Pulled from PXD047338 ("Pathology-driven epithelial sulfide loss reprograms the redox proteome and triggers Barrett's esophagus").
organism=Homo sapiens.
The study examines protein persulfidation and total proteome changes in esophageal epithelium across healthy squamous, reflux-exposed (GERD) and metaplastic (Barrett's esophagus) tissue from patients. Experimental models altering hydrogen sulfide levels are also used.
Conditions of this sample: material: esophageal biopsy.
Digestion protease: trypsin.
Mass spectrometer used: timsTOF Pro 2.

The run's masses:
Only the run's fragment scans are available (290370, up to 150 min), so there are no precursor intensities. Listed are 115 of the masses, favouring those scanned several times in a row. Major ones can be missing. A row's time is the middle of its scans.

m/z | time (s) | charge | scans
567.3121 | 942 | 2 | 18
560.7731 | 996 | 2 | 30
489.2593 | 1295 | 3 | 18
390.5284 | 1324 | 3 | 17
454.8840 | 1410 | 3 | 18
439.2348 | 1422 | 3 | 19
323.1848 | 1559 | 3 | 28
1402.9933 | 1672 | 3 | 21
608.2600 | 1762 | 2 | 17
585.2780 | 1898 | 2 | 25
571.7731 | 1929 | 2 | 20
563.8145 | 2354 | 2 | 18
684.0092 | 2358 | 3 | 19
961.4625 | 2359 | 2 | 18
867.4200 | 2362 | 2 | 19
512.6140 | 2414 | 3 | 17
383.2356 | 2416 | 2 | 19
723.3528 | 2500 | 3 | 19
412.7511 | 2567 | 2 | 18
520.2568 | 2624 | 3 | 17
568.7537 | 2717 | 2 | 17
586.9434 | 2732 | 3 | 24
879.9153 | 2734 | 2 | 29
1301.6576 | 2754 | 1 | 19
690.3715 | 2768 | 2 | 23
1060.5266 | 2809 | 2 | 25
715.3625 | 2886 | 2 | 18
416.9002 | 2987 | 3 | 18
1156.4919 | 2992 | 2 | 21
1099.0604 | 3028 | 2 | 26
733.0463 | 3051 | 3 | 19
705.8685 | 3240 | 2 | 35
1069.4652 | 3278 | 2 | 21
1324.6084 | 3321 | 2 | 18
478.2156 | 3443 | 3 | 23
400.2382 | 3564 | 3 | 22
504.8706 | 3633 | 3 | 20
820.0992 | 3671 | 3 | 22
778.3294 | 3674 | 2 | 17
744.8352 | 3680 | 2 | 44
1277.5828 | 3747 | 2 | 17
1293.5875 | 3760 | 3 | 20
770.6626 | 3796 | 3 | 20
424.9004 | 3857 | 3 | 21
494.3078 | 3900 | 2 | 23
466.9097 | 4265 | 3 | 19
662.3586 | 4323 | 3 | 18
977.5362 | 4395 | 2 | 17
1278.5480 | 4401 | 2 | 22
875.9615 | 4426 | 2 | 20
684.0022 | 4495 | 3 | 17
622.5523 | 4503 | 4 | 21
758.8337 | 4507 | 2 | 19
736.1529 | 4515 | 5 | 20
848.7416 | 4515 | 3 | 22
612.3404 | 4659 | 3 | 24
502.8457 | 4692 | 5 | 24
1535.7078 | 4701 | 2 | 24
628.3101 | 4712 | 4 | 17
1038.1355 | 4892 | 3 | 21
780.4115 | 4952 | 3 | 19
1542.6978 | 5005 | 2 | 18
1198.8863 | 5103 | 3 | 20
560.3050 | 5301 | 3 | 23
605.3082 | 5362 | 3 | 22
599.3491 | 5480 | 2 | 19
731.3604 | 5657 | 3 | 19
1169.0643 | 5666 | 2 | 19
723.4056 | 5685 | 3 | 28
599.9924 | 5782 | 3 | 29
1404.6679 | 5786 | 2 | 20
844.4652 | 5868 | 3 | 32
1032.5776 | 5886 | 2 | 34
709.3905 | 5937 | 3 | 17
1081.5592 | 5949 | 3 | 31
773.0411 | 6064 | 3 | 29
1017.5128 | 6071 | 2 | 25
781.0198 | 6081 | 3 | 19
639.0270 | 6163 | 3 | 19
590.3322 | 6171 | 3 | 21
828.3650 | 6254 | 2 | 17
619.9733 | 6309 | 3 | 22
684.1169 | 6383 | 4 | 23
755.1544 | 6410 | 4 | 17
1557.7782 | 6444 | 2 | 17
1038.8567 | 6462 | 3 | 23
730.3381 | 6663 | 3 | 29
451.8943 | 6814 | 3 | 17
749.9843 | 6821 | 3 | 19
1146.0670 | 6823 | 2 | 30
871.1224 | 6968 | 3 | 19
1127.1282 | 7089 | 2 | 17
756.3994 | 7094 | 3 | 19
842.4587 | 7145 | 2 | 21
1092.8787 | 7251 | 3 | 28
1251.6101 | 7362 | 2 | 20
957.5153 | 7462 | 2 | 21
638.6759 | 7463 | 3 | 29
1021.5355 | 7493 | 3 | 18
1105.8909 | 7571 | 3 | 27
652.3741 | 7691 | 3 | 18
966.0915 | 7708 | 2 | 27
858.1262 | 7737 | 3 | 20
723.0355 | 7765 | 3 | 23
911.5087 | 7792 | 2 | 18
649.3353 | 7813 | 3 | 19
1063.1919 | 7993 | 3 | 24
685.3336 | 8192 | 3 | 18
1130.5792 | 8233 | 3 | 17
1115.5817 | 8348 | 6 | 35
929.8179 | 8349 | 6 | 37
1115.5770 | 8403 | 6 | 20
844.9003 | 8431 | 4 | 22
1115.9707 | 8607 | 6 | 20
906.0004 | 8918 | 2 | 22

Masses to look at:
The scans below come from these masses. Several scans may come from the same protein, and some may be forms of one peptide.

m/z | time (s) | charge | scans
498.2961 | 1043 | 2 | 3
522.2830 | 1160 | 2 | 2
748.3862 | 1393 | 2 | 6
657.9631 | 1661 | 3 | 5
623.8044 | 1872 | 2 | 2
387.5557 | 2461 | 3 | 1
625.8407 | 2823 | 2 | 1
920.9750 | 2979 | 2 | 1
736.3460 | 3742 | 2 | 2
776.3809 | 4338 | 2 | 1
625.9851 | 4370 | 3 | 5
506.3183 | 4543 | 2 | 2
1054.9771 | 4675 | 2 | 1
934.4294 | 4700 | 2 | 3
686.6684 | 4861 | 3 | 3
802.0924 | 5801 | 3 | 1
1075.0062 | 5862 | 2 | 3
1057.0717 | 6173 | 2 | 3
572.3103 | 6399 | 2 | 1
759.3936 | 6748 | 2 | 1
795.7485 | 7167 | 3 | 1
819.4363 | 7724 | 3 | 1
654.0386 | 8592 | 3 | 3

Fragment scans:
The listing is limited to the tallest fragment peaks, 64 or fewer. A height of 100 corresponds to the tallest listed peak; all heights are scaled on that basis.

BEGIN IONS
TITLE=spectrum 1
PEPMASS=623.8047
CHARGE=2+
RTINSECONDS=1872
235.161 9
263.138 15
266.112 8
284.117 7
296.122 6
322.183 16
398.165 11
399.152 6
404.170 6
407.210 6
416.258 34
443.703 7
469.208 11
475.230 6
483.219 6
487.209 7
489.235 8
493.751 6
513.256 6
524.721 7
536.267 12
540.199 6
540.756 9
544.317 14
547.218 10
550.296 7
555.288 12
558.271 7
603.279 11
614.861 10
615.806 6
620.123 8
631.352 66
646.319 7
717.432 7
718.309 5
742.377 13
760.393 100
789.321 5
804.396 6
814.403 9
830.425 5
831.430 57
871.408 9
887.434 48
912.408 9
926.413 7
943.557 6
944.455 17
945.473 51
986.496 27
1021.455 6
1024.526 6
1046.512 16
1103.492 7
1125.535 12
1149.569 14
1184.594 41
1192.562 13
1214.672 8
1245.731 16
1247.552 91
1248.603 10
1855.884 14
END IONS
Peaks accounted for:
* 416.258 = y3 +LQR
* 544.317 = y4 +Q
* 631.352 = y5 +S
* 760.393 = y6 +E
* 831.430 = y7 +A
* 945.473 = y8 +N
* 1046.512 = y9 +T
* 487.209 = b5
* 742.377 = y6-H2O
* 814.403 = y7-NH3
* 407.210 = y7-H2O^2+
* 558.271 = y10-H2O^2+
* 398.165 = b4-H2O
* 399.152 = b4-NH3
* 469.208 = b5-H2O
* 926.413 = b9-H2O
Suggested sequence: [Acetyl]-ASTNAESQLQR (99%)
Protein: FYVE and coiled-coil domain-containing protein 1 (FYCO1, Q9BQS8)

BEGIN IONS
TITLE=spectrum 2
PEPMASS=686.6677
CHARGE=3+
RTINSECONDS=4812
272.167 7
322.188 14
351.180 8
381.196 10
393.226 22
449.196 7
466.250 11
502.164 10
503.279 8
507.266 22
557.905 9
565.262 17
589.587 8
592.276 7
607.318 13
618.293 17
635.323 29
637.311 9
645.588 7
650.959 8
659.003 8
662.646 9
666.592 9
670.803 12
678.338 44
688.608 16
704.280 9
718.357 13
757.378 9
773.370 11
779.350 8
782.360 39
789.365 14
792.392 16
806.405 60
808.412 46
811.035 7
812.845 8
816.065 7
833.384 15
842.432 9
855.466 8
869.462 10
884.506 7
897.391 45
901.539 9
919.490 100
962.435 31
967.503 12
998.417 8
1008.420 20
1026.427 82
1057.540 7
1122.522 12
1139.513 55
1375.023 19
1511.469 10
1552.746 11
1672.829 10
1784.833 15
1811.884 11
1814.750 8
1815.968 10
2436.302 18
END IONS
Peaks accounted for:
* 322.188 = y2 +FR
* 393.226 = y3 +A
* 507.266 = y4 +N
* 635.323 = y5 +Q
* 782.360 = y6 +M[Oxidation]
* 897.391 = y7 +D
* 449.196 = y7^2+
* 1026.427 = y8 +E
* 1139.513 = y9 +L
* 607.318 = b5
* 678.338 = b6 +A
* 806.405 = b7 +Q
* 919.490 = b8 +L
* 833.384 = b14^2+
* 618.293 = y5-NH3
* 718.357 = y6-CH4SO
* 962.435 = y8-CH4SO
* 1008.420 = y8-H2O
* 789.365 = b7-NH3
Suggested sequence: IKSDYAQLLEDM[Oxidation]QNAFR (99%)
Protein: V-type proton ATPase catalytic subunit A (ATP6V1A, P38606)

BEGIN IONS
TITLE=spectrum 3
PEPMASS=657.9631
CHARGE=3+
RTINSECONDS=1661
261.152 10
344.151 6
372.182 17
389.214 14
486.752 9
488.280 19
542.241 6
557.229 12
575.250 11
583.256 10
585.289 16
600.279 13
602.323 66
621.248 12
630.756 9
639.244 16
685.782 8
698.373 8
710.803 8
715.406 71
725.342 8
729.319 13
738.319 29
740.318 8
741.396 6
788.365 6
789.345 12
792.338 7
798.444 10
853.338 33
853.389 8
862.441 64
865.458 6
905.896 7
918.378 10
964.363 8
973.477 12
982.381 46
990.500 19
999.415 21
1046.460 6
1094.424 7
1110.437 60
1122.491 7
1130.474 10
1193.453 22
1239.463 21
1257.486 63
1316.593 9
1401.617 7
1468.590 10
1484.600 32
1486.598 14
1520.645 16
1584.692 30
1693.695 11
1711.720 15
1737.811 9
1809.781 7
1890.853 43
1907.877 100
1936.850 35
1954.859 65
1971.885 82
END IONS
Peaks accounted for:
* 1257.486 = y12
* 602.323 = b5
* 715.406 = b6 +L
* 1239.463 = y12-H2O
* 1971.885 = p
Suggested sequence: DLYLPLSLDDSDSLGDSM[Oxidation] (60%)
Protein: Neuronal migration protein doublecortin (DCX, O43602), if the peptide is right

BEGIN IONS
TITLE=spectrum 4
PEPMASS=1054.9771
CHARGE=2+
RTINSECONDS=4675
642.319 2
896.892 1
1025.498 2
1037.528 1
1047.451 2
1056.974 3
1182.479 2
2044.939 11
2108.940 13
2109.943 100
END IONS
Peaks accounted for:
* 642.319 = y6
* 1182.479 = y10
Suggested sequence: AVTQISVDLM[Oxidation]DDYPASDPR (60%)
Protein: Nuclear pore complex protein Nup133 (NUP133, Q8WUM0), if the peptide is right

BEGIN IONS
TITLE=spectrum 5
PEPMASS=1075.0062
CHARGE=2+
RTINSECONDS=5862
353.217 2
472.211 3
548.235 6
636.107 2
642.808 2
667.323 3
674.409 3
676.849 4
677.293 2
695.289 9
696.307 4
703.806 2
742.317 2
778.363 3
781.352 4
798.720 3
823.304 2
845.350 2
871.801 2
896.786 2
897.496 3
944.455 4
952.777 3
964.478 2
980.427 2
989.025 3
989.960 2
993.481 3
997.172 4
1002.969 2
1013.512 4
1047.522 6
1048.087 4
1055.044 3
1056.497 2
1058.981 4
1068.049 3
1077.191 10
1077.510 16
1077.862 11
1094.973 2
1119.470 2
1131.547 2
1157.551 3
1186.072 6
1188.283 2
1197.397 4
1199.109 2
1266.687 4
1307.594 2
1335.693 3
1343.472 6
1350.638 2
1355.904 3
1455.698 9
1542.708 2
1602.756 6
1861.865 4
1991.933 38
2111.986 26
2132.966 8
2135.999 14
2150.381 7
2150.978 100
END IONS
Peaks accounted for: nothing assigned
Suggested sequence: none found

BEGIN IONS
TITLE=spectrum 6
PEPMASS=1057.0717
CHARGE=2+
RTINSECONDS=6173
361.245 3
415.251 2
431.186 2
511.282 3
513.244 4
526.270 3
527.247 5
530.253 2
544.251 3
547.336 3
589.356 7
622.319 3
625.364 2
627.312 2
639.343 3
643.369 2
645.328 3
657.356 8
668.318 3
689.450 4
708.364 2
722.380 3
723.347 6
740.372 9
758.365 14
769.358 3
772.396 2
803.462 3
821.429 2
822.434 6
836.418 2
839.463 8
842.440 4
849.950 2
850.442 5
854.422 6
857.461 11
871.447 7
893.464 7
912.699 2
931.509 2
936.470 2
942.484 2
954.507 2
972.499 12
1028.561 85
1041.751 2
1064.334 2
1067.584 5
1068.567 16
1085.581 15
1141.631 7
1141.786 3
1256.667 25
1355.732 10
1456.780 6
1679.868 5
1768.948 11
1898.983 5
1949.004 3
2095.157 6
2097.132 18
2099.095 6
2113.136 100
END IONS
Peaks accounted for:
* 361.245 = y3 +TLK
* 589.356 = y5 +DI
* 931.509 = y8 +ENV
* 1028.561 = y9 +P
* 1141.631 = y10 +I
* 1256.667 = y11 +D
* 1355.732 = y12 +V
* 1456.780 = y13 +T
* 849.950 = y15^2+ +NQ
* 893.464 = y16^2+ +S
* 1898.983 = y17 +L
* 415.251 = b4
* 657.356 = b6 +NQ
* 857.461 = b8 +TV
* 972.499 = b9 +D
* 1085.581 = b10 +I
* 511.282 = b5-H2O
* 639.343 = b6-H2O
* 839.463 = b8-H2O
* 1067.584 = b10-H2O
* 1068.567 = b10-NH3
* 1949.004 = b18-H2O
* 2113.136 = p
* 431.186 = int. SNQT
Suggested sequence: TILSNQTVDIPENVDITLK (99%)
Protein: Large ribosomal subunit protein uL6 (RPL9, P32969)

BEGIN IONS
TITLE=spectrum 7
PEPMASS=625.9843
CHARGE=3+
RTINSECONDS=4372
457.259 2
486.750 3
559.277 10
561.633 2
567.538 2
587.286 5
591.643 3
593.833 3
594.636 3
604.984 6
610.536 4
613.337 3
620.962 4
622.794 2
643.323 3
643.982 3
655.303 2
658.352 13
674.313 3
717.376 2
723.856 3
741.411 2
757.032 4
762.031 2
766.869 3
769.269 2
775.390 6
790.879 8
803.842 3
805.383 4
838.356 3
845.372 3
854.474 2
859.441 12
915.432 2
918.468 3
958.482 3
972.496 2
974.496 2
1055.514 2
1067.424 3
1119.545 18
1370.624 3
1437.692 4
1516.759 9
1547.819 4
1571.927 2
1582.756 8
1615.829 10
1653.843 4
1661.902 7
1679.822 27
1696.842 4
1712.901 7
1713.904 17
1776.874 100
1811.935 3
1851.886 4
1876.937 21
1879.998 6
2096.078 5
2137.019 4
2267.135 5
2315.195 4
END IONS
Peaks accounted for:
* 559.277 = y5
* 658.352 = y6 +V
* 805.383 = y7 +M[Oxidation]
* 918.468 = y8 +L
* 790.879 = y13^2+
* 1679.822 = y14 +V
* 1776.874 = y15 +P
* 958.482 = b8
* 723.856 = b12^2+
* 854.474 = y8-CH4SO
* 1516.759 = y13-CH4SO
* 1615.829 = y14-CH4SO
Suggested sequence: VPVFRPM[Oxidation]DLM[Oxidation]VEASPR (99%)
Protein: Serine/threonine-protein phosphatase 2A 55 kDa regulatory subunit B alpha isoform (PPP2R2A, P63151)

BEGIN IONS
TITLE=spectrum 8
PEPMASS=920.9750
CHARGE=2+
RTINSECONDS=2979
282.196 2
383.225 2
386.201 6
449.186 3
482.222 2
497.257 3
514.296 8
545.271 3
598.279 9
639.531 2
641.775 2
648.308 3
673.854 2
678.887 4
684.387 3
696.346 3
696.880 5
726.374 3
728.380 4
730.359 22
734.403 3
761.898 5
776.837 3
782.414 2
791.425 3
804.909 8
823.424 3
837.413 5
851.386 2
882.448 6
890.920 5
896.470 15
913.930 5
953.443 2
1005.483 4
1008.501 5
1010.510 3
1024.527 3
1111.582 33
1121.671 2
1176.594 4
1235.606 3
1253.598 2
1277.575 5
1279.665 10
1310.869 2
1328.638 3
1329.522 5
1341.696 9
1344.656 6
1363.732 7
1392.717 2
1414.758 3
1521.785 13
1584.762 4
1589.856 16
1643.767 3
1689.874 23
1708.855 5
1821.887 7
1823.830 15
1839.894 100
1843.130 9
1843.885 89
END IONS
Peaks accounted for:
* 449.186 = y4
* 730.359 = y7 +PAI
* 728.380 = y15^2+
* 386.201 = b4
* 514.296 = b5 +K
* 896.470 = b9
* 1111.582 = b12 +GSA
* 1279.665 = b14 +PA
* 696.880 = b15^2+ +I
* 1521.785 = b16 +E
* 804.909 = b17^2+ +S
* 1689.874 = b18-H2O
Suggested sequence: SAVQKPPSTGSAPAIESVD (90%)
Protein: Gamma-taxilin (TXLNG, Q9NUQ3)

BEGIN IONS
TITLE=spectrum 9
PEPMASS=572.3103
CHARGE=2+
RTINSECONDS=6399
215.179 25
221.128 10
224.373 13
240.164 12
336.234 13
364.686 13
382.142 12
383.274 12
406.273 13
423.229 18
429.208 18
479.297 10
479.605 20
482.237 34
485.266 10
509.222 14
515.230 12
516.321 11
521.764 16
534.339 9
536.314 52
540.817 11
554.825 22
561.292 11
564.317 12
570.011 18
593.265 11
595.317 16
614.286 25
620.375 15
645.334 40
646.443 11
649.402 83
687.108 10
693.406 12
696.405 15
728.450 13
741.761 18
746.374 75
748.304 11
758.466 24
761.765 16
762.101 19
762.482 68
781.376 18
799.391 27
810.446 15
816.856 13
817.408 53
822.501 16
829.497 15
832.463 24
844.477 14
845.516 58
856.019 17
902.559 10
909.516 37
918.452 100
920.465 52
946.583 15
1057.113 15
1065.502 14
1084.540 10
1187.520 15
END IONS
Peaks accounted for:
* 423.229 = y3 +FTR
* 536.314 = y4 +I
* 649.402 = y5 +L
* 762.482 = y6 +I
* 909.516 = y7 +M[Oxidation]
* 382.142 = b3 +SFM[Oxidation]
* 845.516 = y7-CH4SO
Suggested sequence: SFM[Oxidation]ILIFTR (99%)
Protein: GTPase IMAP family member 4 (GIMAP4, Q9NUV9)

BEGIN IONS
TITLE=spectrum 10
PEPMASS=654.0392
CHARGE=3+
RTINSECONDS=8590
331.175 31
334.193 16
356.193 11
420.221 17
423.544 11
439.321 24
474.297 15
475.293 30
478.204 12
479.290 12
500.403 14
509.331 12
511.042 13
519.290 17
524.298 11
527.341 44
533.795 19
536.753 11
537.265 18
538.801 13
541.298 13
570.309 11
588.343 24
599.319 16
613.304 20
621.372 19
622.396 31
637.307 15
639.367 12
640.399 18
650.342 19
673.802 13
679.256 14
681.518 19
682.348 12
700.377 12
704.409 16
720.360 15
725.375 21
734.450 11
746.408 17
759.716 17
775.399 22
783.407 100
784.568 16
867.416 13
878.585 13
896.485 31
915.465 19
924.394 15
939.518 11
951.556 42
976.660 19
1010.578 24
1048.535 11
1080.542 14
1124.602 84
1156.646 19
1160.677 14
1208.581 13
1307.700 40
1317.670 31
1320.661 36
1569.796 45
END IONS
Peaks accounted for:
* 420.221 = y3 +AW[Oxidation]K
* 519.290 = y4 +V
* 682.348 = y5 +Y
* 783.407 = y6 +T
* 896.485 = y7 +L
* 1124.602 = y9 +DI
* 439.321 = b4
* 640.399 = b6 +SN
* 951.556 = b9 +PVD
* 331.175 = y2-H2O
* 622.396 = b6-H2O
* 1160.677 = b11-NH3
* 639.367 = int. PVDILT
Suggested sequence: LLIVSNPVDILTYVAW[Oxidation]K (75%)
Protein: L-lactate dehydrogenase A chain (LDHA, P00338) (or a close relative), if the peptide is right

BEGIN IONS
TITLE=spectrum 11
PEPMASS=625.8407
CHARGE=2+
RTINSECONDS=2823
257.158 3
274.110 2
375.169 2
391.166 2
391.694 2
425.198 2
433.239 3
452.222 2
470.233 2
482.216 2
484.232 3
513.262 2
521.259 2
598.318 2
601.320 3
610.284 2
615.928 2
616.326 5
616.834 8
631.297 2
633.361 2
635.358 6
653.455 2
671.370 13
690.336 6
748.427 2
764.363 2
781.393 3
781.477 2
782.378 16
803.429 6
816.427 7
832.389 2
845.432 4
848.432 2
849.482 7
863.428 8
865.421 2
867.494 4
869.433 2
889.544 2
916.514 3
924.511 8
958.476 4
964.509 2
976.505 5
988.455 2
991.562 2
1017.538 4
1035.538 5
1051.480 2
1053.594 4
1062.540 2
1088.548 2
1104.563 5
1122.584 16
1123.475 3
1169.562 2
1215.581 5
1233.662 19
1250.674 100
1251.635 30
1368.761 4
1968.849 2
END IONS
Peaks accounted for:
* 635.358 = y5
* 748.427 = y6 +L
* 849.482 = y7 +T
* 964.509 = y8 +D
* 1035.538 = y9 +A
* 1122.584 = y10 +S
* 616.326 = b6
* 863.428 = b8 +W[Trp->Kynurenin]G
* 976.505 = b9 +I
* 1104.563 = b10 +Q
* 257.158 = y2-H2O
* 1017.538 = y9-H2O
* 598.318 = b6-H2O
* 845.432 = b8-H2O
* 616.834 = p-H2O^2+
* 1250.674 = p
Suggested sequence: KSADTLW[Trp->Kynurenin]GIQK (90%)
Protein: L-lactate dehydrogenase A chain (LDHA, P00338)

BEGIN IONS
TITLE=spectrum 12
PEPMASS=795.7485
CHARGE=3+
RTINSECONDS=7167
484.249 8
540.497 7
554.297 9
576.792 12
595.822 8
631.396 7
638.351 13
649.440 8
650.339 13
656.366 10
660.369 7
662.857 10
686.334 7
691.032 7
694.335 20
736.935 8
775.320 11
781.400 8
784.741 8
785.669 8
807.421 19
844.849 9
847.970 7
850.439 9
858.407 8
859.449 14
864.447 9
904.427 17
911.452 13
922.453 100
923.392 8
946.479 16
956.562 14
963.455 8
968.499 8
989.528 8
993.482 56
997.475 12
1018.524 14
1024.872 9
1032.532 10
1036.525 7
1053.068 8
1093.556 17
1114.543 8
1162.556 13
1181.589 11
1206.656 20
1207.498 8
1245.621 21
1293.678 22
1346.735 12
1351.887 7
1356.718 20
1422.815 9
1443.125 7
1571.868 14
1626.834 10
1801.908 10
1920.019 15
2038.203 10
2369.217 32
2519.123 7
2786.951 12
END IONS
Peaks accounted for:
* 694.335 = y6
* 807.421 = y7 +L
* 922.453 = y8 +D
* 993.482 = y9 +A
* 650.339 = b6
* 1036.525 = b9 +W[Oxidation]AI
* 1093.556 = b10 +G
* 1206.656 = b11 +L
* 1293.678 = b12 +S
* 946.479 = b18^2+
* 904.427 = y8-H2O
* 1162.556 = y11-NH3
* 859.449 = y16-H2O^2+
* 1018.524 = b9-H2O
* 638.351 = b12-H2O^2+
* 781.400 = b15-NH3^2+
Suggested sequence: LKGYTSW[Oxidation]AIGLSVADLAESIM[Oxidation]K (35%)
Protein: L-lactate dehydrogenase A chain (LDHA, P00338), if the peptide is right

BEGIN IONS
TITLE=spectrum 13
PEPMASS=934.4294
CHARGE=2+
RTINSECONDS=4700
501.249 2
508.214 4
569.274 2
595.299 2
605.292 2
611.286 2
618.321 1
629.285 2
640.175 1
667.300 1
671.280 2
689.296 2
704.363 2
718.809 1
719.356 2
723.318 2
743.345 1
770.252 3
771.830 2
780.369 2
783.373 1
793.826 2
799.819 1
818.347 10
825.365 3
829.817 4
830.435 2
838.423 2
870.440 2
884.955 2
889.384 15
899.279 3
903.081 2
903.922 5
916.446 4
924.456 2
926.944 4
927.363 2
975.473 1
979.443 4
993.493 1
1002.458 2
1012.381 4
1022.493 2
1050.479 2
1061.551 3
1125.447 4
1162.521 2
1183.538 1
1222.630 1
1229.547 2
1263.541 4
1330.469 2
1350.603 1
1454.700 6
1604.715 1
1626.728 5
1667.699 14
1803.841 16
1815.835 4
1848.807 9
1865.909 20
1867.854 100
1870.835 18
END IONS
Peaks accounted for:
* 508.214 = y4
* 671.280 = y5 +Y
* 818.347 = y6 +F
* 889.384 = y7 +A
* 1002.458 = y8 +I
* 1667.699 = y14
* 979.443 = b9
* 1050.479 = b10 +A
* 825.365 = y14-H2O^2+
* 1022.493 = a10
Suggested sequence: TVGMLSNM[Dioxidation]IAFYDM[Oxidation]AR (25%) / TVGM[Dioxidation]LSNMIAFYDM[Oxidation]AR (10%)
Protein: V-type proton ATPase catalytic subunit A (ATP6V1A, P38606), if the peptide is right

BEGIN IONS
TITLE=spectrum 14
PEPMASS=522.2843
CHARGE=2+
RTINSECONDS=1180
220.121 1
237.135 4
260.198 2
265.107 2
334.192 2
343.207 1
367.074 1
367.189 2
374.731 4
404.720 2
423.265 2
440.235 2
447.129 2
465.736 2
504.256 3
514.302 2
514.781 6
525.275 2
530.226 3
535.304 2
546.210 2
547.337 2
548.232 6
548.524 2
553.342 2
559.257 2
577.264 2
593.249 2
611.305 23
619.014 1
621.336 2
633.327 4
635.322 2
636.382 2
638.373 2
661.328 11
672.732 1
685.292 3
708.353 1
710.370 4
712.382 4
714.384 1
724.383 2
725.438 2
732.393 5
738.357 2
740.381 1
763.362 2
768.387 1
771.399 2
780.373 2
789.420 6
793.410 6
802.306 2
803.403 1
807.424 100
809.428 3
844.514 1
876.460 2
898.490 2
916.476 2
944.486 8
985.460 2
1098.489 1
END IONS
Peaks accounted for:
* 260.198 = y2 +IK
* 611.305 = y5 +STM[Dioxidation]
* 710.370 = y6 +V
* 807.424 = y7 +P
* 944.486 = y8 +H
* 237.135 = b2 +VH
* 334.192 = b3 +P
* 621.336 = b6 +VST
* 789.420 = y7-H2O
Suggested sequence: VHPVSTM[Dioxidation]IK (90%)
Protein: L-lactate dehydrogenase A chain (LDHA, P00338)

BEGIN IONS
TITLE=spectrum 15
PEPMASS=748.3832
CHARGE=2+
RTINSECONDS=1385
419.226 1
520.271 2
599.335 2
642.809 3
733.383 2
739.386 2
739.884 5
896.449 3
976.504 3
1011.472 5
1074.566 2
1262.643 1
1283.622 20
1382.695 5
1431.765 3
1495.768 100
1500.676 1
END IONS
Peaks accounted for:
* 419.226 = y4
* 520.271 = y5 +T
* 733.383 = y7 +NV
* 896.449 = y8 +Y
* 1011.472 = y9 +D
* 1283.622 = y12 +SGK
* 1382.695 = y13 +V
* 976.504 = b9
* 1262.643 = b12 +TAN
* 739.386 = p-H2O^2+
* 739.884 = p-NH3^2+
* 1495.768 = p
Suggested sequence: IVSGKDYNVTANSK (99%)
Protein: L-lactate dehydrogenase A chain (LDHA, P00338)

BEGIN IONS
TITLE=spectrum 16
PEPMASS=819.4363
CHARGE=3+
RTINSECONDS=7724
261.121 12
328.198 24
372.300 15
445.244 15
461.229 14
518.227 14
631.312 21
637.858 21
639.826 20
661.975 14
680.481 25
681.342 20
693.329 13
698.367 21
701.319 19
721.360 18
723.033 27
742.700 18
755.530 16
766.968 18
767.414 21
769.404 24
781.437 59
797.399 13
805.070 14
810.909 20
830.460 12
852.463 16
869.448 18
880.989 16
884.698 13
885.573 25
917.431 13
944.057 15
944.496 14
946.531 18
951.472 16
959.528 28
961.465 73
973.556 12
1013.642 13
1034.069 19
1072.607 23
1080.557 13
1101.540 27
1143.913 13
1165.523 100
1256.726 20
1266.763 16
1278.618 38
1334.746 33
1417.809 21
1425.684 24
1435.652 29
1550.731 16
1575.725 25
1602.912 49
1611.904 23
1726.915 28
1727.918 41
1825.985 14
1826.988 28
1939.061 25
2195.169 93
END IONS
Peaks accounted for:
* 830.460 = y7
* 1611.904 = y14
* 1726.915 = y15 +D
* 1825.985 = y16 +V
* 1939.061 = y17 +L
* 1034.069 = y18^2+ +Q
* 518.227 = b4
* 631.312 = b5 +L
* 1727.918 = y15 isotope
* 1826.988 = y16 isotope
Suggested sequence: LM[Oxidation]EQLVDILDAQLQELKPSEK (90%)
Protein: Adhesion G protein-coupled receptor L2 (ADGRL2, O95490)

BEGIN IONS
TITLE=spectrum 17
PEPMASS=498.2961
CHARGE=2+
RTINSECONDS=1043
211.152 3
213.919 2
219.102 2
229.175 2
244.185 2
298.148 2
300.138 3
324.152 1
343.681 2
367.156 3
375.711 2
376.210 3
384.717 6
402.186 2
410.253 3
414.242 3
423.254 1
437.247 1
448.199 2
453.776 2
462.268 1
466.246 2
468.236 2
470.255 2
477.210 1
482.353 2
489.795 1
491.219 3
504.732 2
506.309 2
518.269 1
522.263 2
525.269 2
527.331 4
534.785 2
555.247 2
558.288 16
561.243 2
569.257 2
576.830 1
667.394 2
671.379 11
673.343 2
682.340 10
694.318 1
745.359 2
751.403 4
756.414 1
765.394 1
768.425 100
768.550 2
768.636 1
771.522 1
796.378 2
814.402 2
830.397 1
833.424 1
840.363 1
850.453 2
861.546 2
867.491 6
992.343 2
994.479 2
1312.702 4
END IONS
Peaks accounted for:
* 558.288 = y5
* 671.379 = y6 +L
* 768.425 = y7 +P
* 384.717 = y7^2+
* 867.491 = y8 +V
* 751.403 = y7-NH3
* 375.711 = y7-H2O^2+
* 525.269 = int. PLQEG
Suggested sequence: KVPLQEGPK (95%)
Protein: Tyrosine-protein phosphatase non-receptor type 12 (PTPN12, Q05209)

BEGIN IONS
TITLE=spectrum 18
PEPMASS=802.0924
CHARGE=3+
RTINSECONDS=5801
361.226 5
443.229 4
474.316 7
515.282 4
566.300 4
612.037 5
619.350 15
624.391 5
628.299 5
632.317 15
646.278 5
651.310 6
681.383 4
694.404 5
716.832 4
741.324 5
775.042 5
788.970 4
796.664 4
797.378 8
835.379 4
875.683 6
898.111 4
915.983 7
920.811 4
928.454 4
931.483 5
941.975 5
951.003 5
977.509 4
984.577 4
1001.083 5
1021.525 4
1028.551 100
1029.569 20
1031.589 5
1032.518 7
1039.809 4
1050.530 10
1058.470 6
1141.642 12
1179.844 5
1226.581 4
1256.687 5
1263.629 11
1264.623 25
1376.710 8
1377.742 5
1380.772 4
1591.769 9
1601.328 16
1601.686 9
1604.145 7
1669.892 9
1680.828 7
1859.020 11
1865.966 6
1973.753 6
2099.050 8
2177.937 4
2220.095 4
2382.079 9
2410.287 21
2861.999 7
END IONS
Peaks accounted for:
* 1141.642 = y10
* 1256.687 = y11 +D
* 619.350 = b5
* 1263.629 = b11
* 632.317 = b11^2+
* 1376.710 = b12 +I
* 443.229 = int. LSNQ
Suggested sequence: M[Dioxidation]KTILSNQTVDIPENVDITLK (40%)
Protein: Large ribosomal subunit protein uL6 (RPL9, P32969), if the peptide is right

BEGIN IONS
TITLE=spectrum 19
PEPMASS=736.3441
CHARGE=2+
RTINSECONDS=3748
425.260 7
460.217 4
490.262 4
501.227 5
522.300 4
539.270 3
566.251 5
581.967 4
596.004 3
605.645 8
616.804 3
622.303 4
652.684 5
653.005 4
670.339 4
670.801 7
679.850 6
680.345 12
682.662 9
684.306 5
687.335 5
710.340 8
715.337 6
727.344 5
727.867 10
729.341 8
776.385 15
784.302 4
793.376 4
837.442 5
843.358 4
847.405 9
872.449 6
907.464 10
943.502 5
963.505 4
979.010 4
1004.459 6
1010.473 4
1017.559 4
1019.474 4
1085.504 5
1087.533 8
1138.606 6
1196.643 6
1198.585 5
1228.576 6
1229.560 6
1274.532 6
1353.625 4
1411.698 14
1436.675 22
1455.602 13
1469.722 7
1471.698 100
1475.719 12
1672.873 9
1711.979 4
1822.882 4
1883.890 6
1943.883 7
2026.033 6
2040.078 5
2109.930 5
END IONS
Peaks accounted for:
* 710.340 = y6
* 847.405 = y7 +H
* 1010.473 = y8 +Y
* 1228.576 = y10 +AF
* 684.306 = y12-NH3^2+
* 727.344 = p-H2O^2+
Suggested sequence: SGVAFYHLGDYDK (90%)
Protein: Tetratricopeptide repeat protein 9A (TTC9, Q92623)

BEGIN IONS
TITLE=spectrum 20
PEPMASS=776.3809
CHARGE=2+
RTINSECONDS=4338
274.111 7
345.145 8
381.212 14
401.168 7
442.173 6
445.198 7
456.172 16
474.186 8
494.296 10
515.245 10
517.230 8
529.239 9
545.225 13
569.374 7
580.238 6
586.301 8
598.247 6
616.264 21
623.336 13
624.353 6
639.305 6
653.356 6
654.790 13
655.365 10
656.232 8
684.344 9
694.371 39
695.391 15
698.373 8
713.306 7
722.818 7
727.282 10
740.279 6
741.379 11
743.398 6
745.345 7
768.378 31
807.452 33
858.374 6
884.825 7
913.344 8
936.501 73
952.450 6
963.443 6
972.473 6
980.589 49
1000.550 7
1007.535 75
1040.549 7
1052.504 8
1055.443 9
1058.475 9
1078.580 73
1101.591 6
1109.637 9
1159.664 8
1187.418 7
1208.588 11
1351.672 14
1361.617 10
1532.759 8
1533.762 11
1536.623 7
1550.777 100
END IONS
Peaks accounted for:
* 381.212 = y3 +YAK
* 494.296 = y4 +I
* 623.336 = y5 +E
* 694.371 = y6 +A
* 807.452 = y7 +L
* 936.501 = y8 +E
* 1007.535 = y9 +A
* 1078.580 = y10 +A
* 1351.672 = y13 +GSE
* 345.145 = b4
* 474.186 = b5 +E
* 545.225 = b6 +A
* 616.264 = b7 +A
* 858.374 = b9 +EL
* 1058.475 = b11 +AE
* 639.305 = y12-NH3^2+
* 456.172 = b5-H2O
* 598.247 = b7-H2O
* 727.282 = b8-H2O
* 401.168 = int. EAAE
Suggested sequence: AEGSEAAELAEIYAK (99%)
Protein: ATP-binding cassette sub-family F member 3 (ABCF3, Q9NUQ8)

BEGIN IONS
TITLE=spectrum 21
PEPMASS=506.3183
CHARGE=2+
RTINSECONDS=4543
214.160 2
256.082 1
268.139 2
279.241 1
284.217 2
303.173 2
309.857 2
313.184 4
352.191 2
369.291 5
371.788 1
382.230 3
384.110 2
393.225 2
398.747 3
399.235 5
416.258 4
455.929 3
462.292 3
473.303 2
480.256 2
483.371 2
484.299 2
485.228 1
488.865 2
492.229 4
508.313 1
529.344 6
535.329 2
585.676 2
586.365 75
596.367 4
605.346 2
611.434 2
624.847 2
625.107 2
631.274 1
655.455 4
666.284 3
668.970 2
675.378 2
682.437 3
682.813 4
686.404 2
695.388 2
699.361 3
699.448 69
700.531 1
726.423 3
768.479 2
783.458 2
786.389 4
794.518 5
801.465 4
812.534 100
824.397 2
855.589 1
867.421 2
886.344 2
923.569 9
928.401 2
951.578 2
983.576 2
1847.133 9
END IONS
Peaks accounted for:
* 303.173 = y2 +QR
* 416.258 = y3 +I
* 529.344 = y4 +L
* 586.365 = y5 +G
* 699.448 = y6 +L
* 812.534 = y7 +L
* 313.184 = b3 +AQL
* 596.367 = b6 +LGL
* 399.235 = y3-NH3
* 923.569 = y8-NH3
* 462.292 = y8-NH3^2+
Suggested sequence: AQLLGLIQR (99%)
Protein: GTPase IMAP family member 4 (GIMAP4, Q9NUV9)

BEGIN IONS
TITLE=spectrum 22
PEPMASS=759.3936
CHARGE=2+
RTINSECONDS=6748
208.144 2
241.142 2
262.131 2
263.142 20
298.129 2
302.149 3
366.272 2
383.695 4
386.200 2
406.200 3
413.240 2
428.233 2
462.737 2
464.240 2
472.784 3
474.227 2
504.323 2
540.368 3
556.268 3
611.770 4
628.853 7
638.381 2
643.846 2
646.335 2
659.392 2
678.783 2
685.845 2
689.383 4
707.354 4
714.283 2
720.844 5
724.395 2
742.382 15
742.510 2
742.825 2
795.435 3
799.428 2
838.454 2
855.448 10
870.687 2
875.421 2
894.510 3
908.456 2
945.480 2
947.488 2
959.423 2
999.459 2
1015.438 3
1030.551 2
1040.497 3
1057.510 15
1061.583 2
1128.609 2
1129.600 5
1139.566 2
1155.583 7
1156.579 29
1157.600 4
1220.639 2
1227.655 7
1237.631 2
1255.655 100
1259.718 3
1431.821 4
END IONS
Peaks accounted for: nothing assigned
Suggested sequence: unknown

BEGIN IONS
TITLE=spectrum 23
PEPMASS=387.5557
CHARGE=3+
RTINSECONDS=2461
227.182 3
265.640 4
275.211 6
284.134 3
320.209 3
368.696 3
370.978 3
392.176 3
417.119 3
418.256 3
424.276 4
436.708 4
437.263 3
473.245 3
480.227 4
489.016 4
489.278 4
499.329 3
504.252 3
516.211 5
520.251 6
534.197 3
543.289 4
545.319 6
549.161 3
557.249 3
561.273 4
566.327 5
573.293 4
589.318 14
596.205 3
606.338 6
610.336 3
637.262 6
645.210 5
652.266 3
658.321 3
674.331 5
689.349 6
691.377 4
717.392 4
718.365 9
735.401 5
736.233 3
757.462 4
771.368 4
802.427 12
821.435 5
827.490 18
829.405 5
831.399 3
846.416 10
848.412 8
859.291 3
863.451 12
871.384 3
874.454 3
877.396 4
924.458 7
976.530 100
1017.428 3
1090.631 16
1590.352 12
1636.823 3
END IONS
Peaks accounted for:
* 606.338 = y4
* 735.401 = y5 +E
* 863.451 = y6 +Q
* 976.530 = y7 +L
* 545.319 = y8^2+ +L
* 589.318 = y4-NH3
* 717.392 = y5-H2O
* 718.365 = y5-NH3
* 846.416 = y6-NH3
Suggested sequence: ALLQEQFRR (99%)
Protein: ATP-binding cassette sub-family F member 3 (ABCF3, Q9NUQ8)

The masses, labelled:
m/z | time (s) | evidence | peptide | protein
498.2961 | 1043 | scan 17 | KVPLQEGPK | PTPN12
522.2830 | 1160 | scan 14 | VHPVSTM[Dioxidation]IK | LDHA
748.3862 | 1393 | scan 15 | IVSGKDYNVTANSK | LDHA
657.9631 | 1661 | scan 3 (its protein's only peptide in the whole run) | DLYLPLSLDDSDSLGDSM[Oxidation] (uncertain) | DCX, if the peptide is right (rests on one peptide)
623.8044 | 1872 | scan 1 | [Acetyl]-ASTNAESQLQR | FYCO1
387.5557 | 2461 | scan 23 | ALLQEQFRR | ABCF3
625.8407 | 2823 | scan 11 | KSADTLW[Trp->Kynurenin]GIQK | LDHA
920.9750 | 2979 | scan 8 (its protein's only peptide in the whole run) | SAVQKPPSTGSAPAIESVD | TXLNG (rests on one peptide)
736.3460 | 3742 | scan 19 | SGVAFYHLGDYDK | TTC9
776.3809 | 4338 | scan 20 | AEGSEAAELAEIYAK | ABCF3
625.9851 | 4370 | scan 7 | VPVFRPM[Oxidation]DLM[Oxidation]VEASPR | PPP2R2A
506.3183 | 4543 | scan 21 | AQLLGLIQR | GIMAP4
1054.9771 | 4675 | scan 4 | AVTQISVDLM[Oxidation]DDYPASDPR (uncertain) | NUP133, if the peptide is right
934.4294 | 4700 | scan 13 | TVGMLSNM[Dioxidation]IAFYDM[Oxidation]AR (only a guess) | ATP6V1A, if the peptide is right
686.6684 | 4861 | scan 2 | IKSDYAQLLEDM[Oxidation]QNAFR | ATP6V1A
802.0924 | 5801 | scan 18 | M[Dioxidation]KTILSNQTVDIPENVDITLK (only a guess) | RPL9, if the peptide is right
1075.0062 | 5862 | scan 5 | unassigned | -
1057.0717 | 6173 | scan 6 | TILSNQTVDIPENVDITLK | RPL9
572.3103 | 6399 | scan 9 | SFM[Oxidation]ILIFTR | GIMAP4
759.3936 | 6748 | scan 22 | unassigned | -
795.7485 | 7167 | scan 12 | LKGYTSW[Oxidation]AIGLSVADLAESIM[Oxidation]K (only a guess) | LDHA, if the peptide is right
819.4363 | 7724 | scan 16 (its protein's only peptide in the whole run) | LM[Oxidation]EQLVDILDAQLQELKPSEK | ADGRL2 (rests on one peptide)
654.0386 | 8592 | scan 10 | LLIVSNPVDILTYVAW[Oxidation]K (uncertain) | LDHA (or a close relative), if the peptide is right

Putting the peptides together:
- Scans 9 and 21: 2 peptides of GTPase IMAP family member 4 (GIMAP4, Q9NUV9). These scans cover residues 147-155 and 203-211 of its 329 residues.
- Scans 11, 14 and 15: 3 peptides of L-lactate dehydrogenase A chain (LDHA, P00338). These scans cover residues 77-90, 270-278 and 318-328 of its 332 residues. Scans 10 and 12 may belong here too.
- Scans 20 and 23: 2 peptides of ATP-binding cassette sub-family F member 3 (ABCF3, Q9NUQ8). These scans cover residues 280-294 and 697-705 of its 709 residues.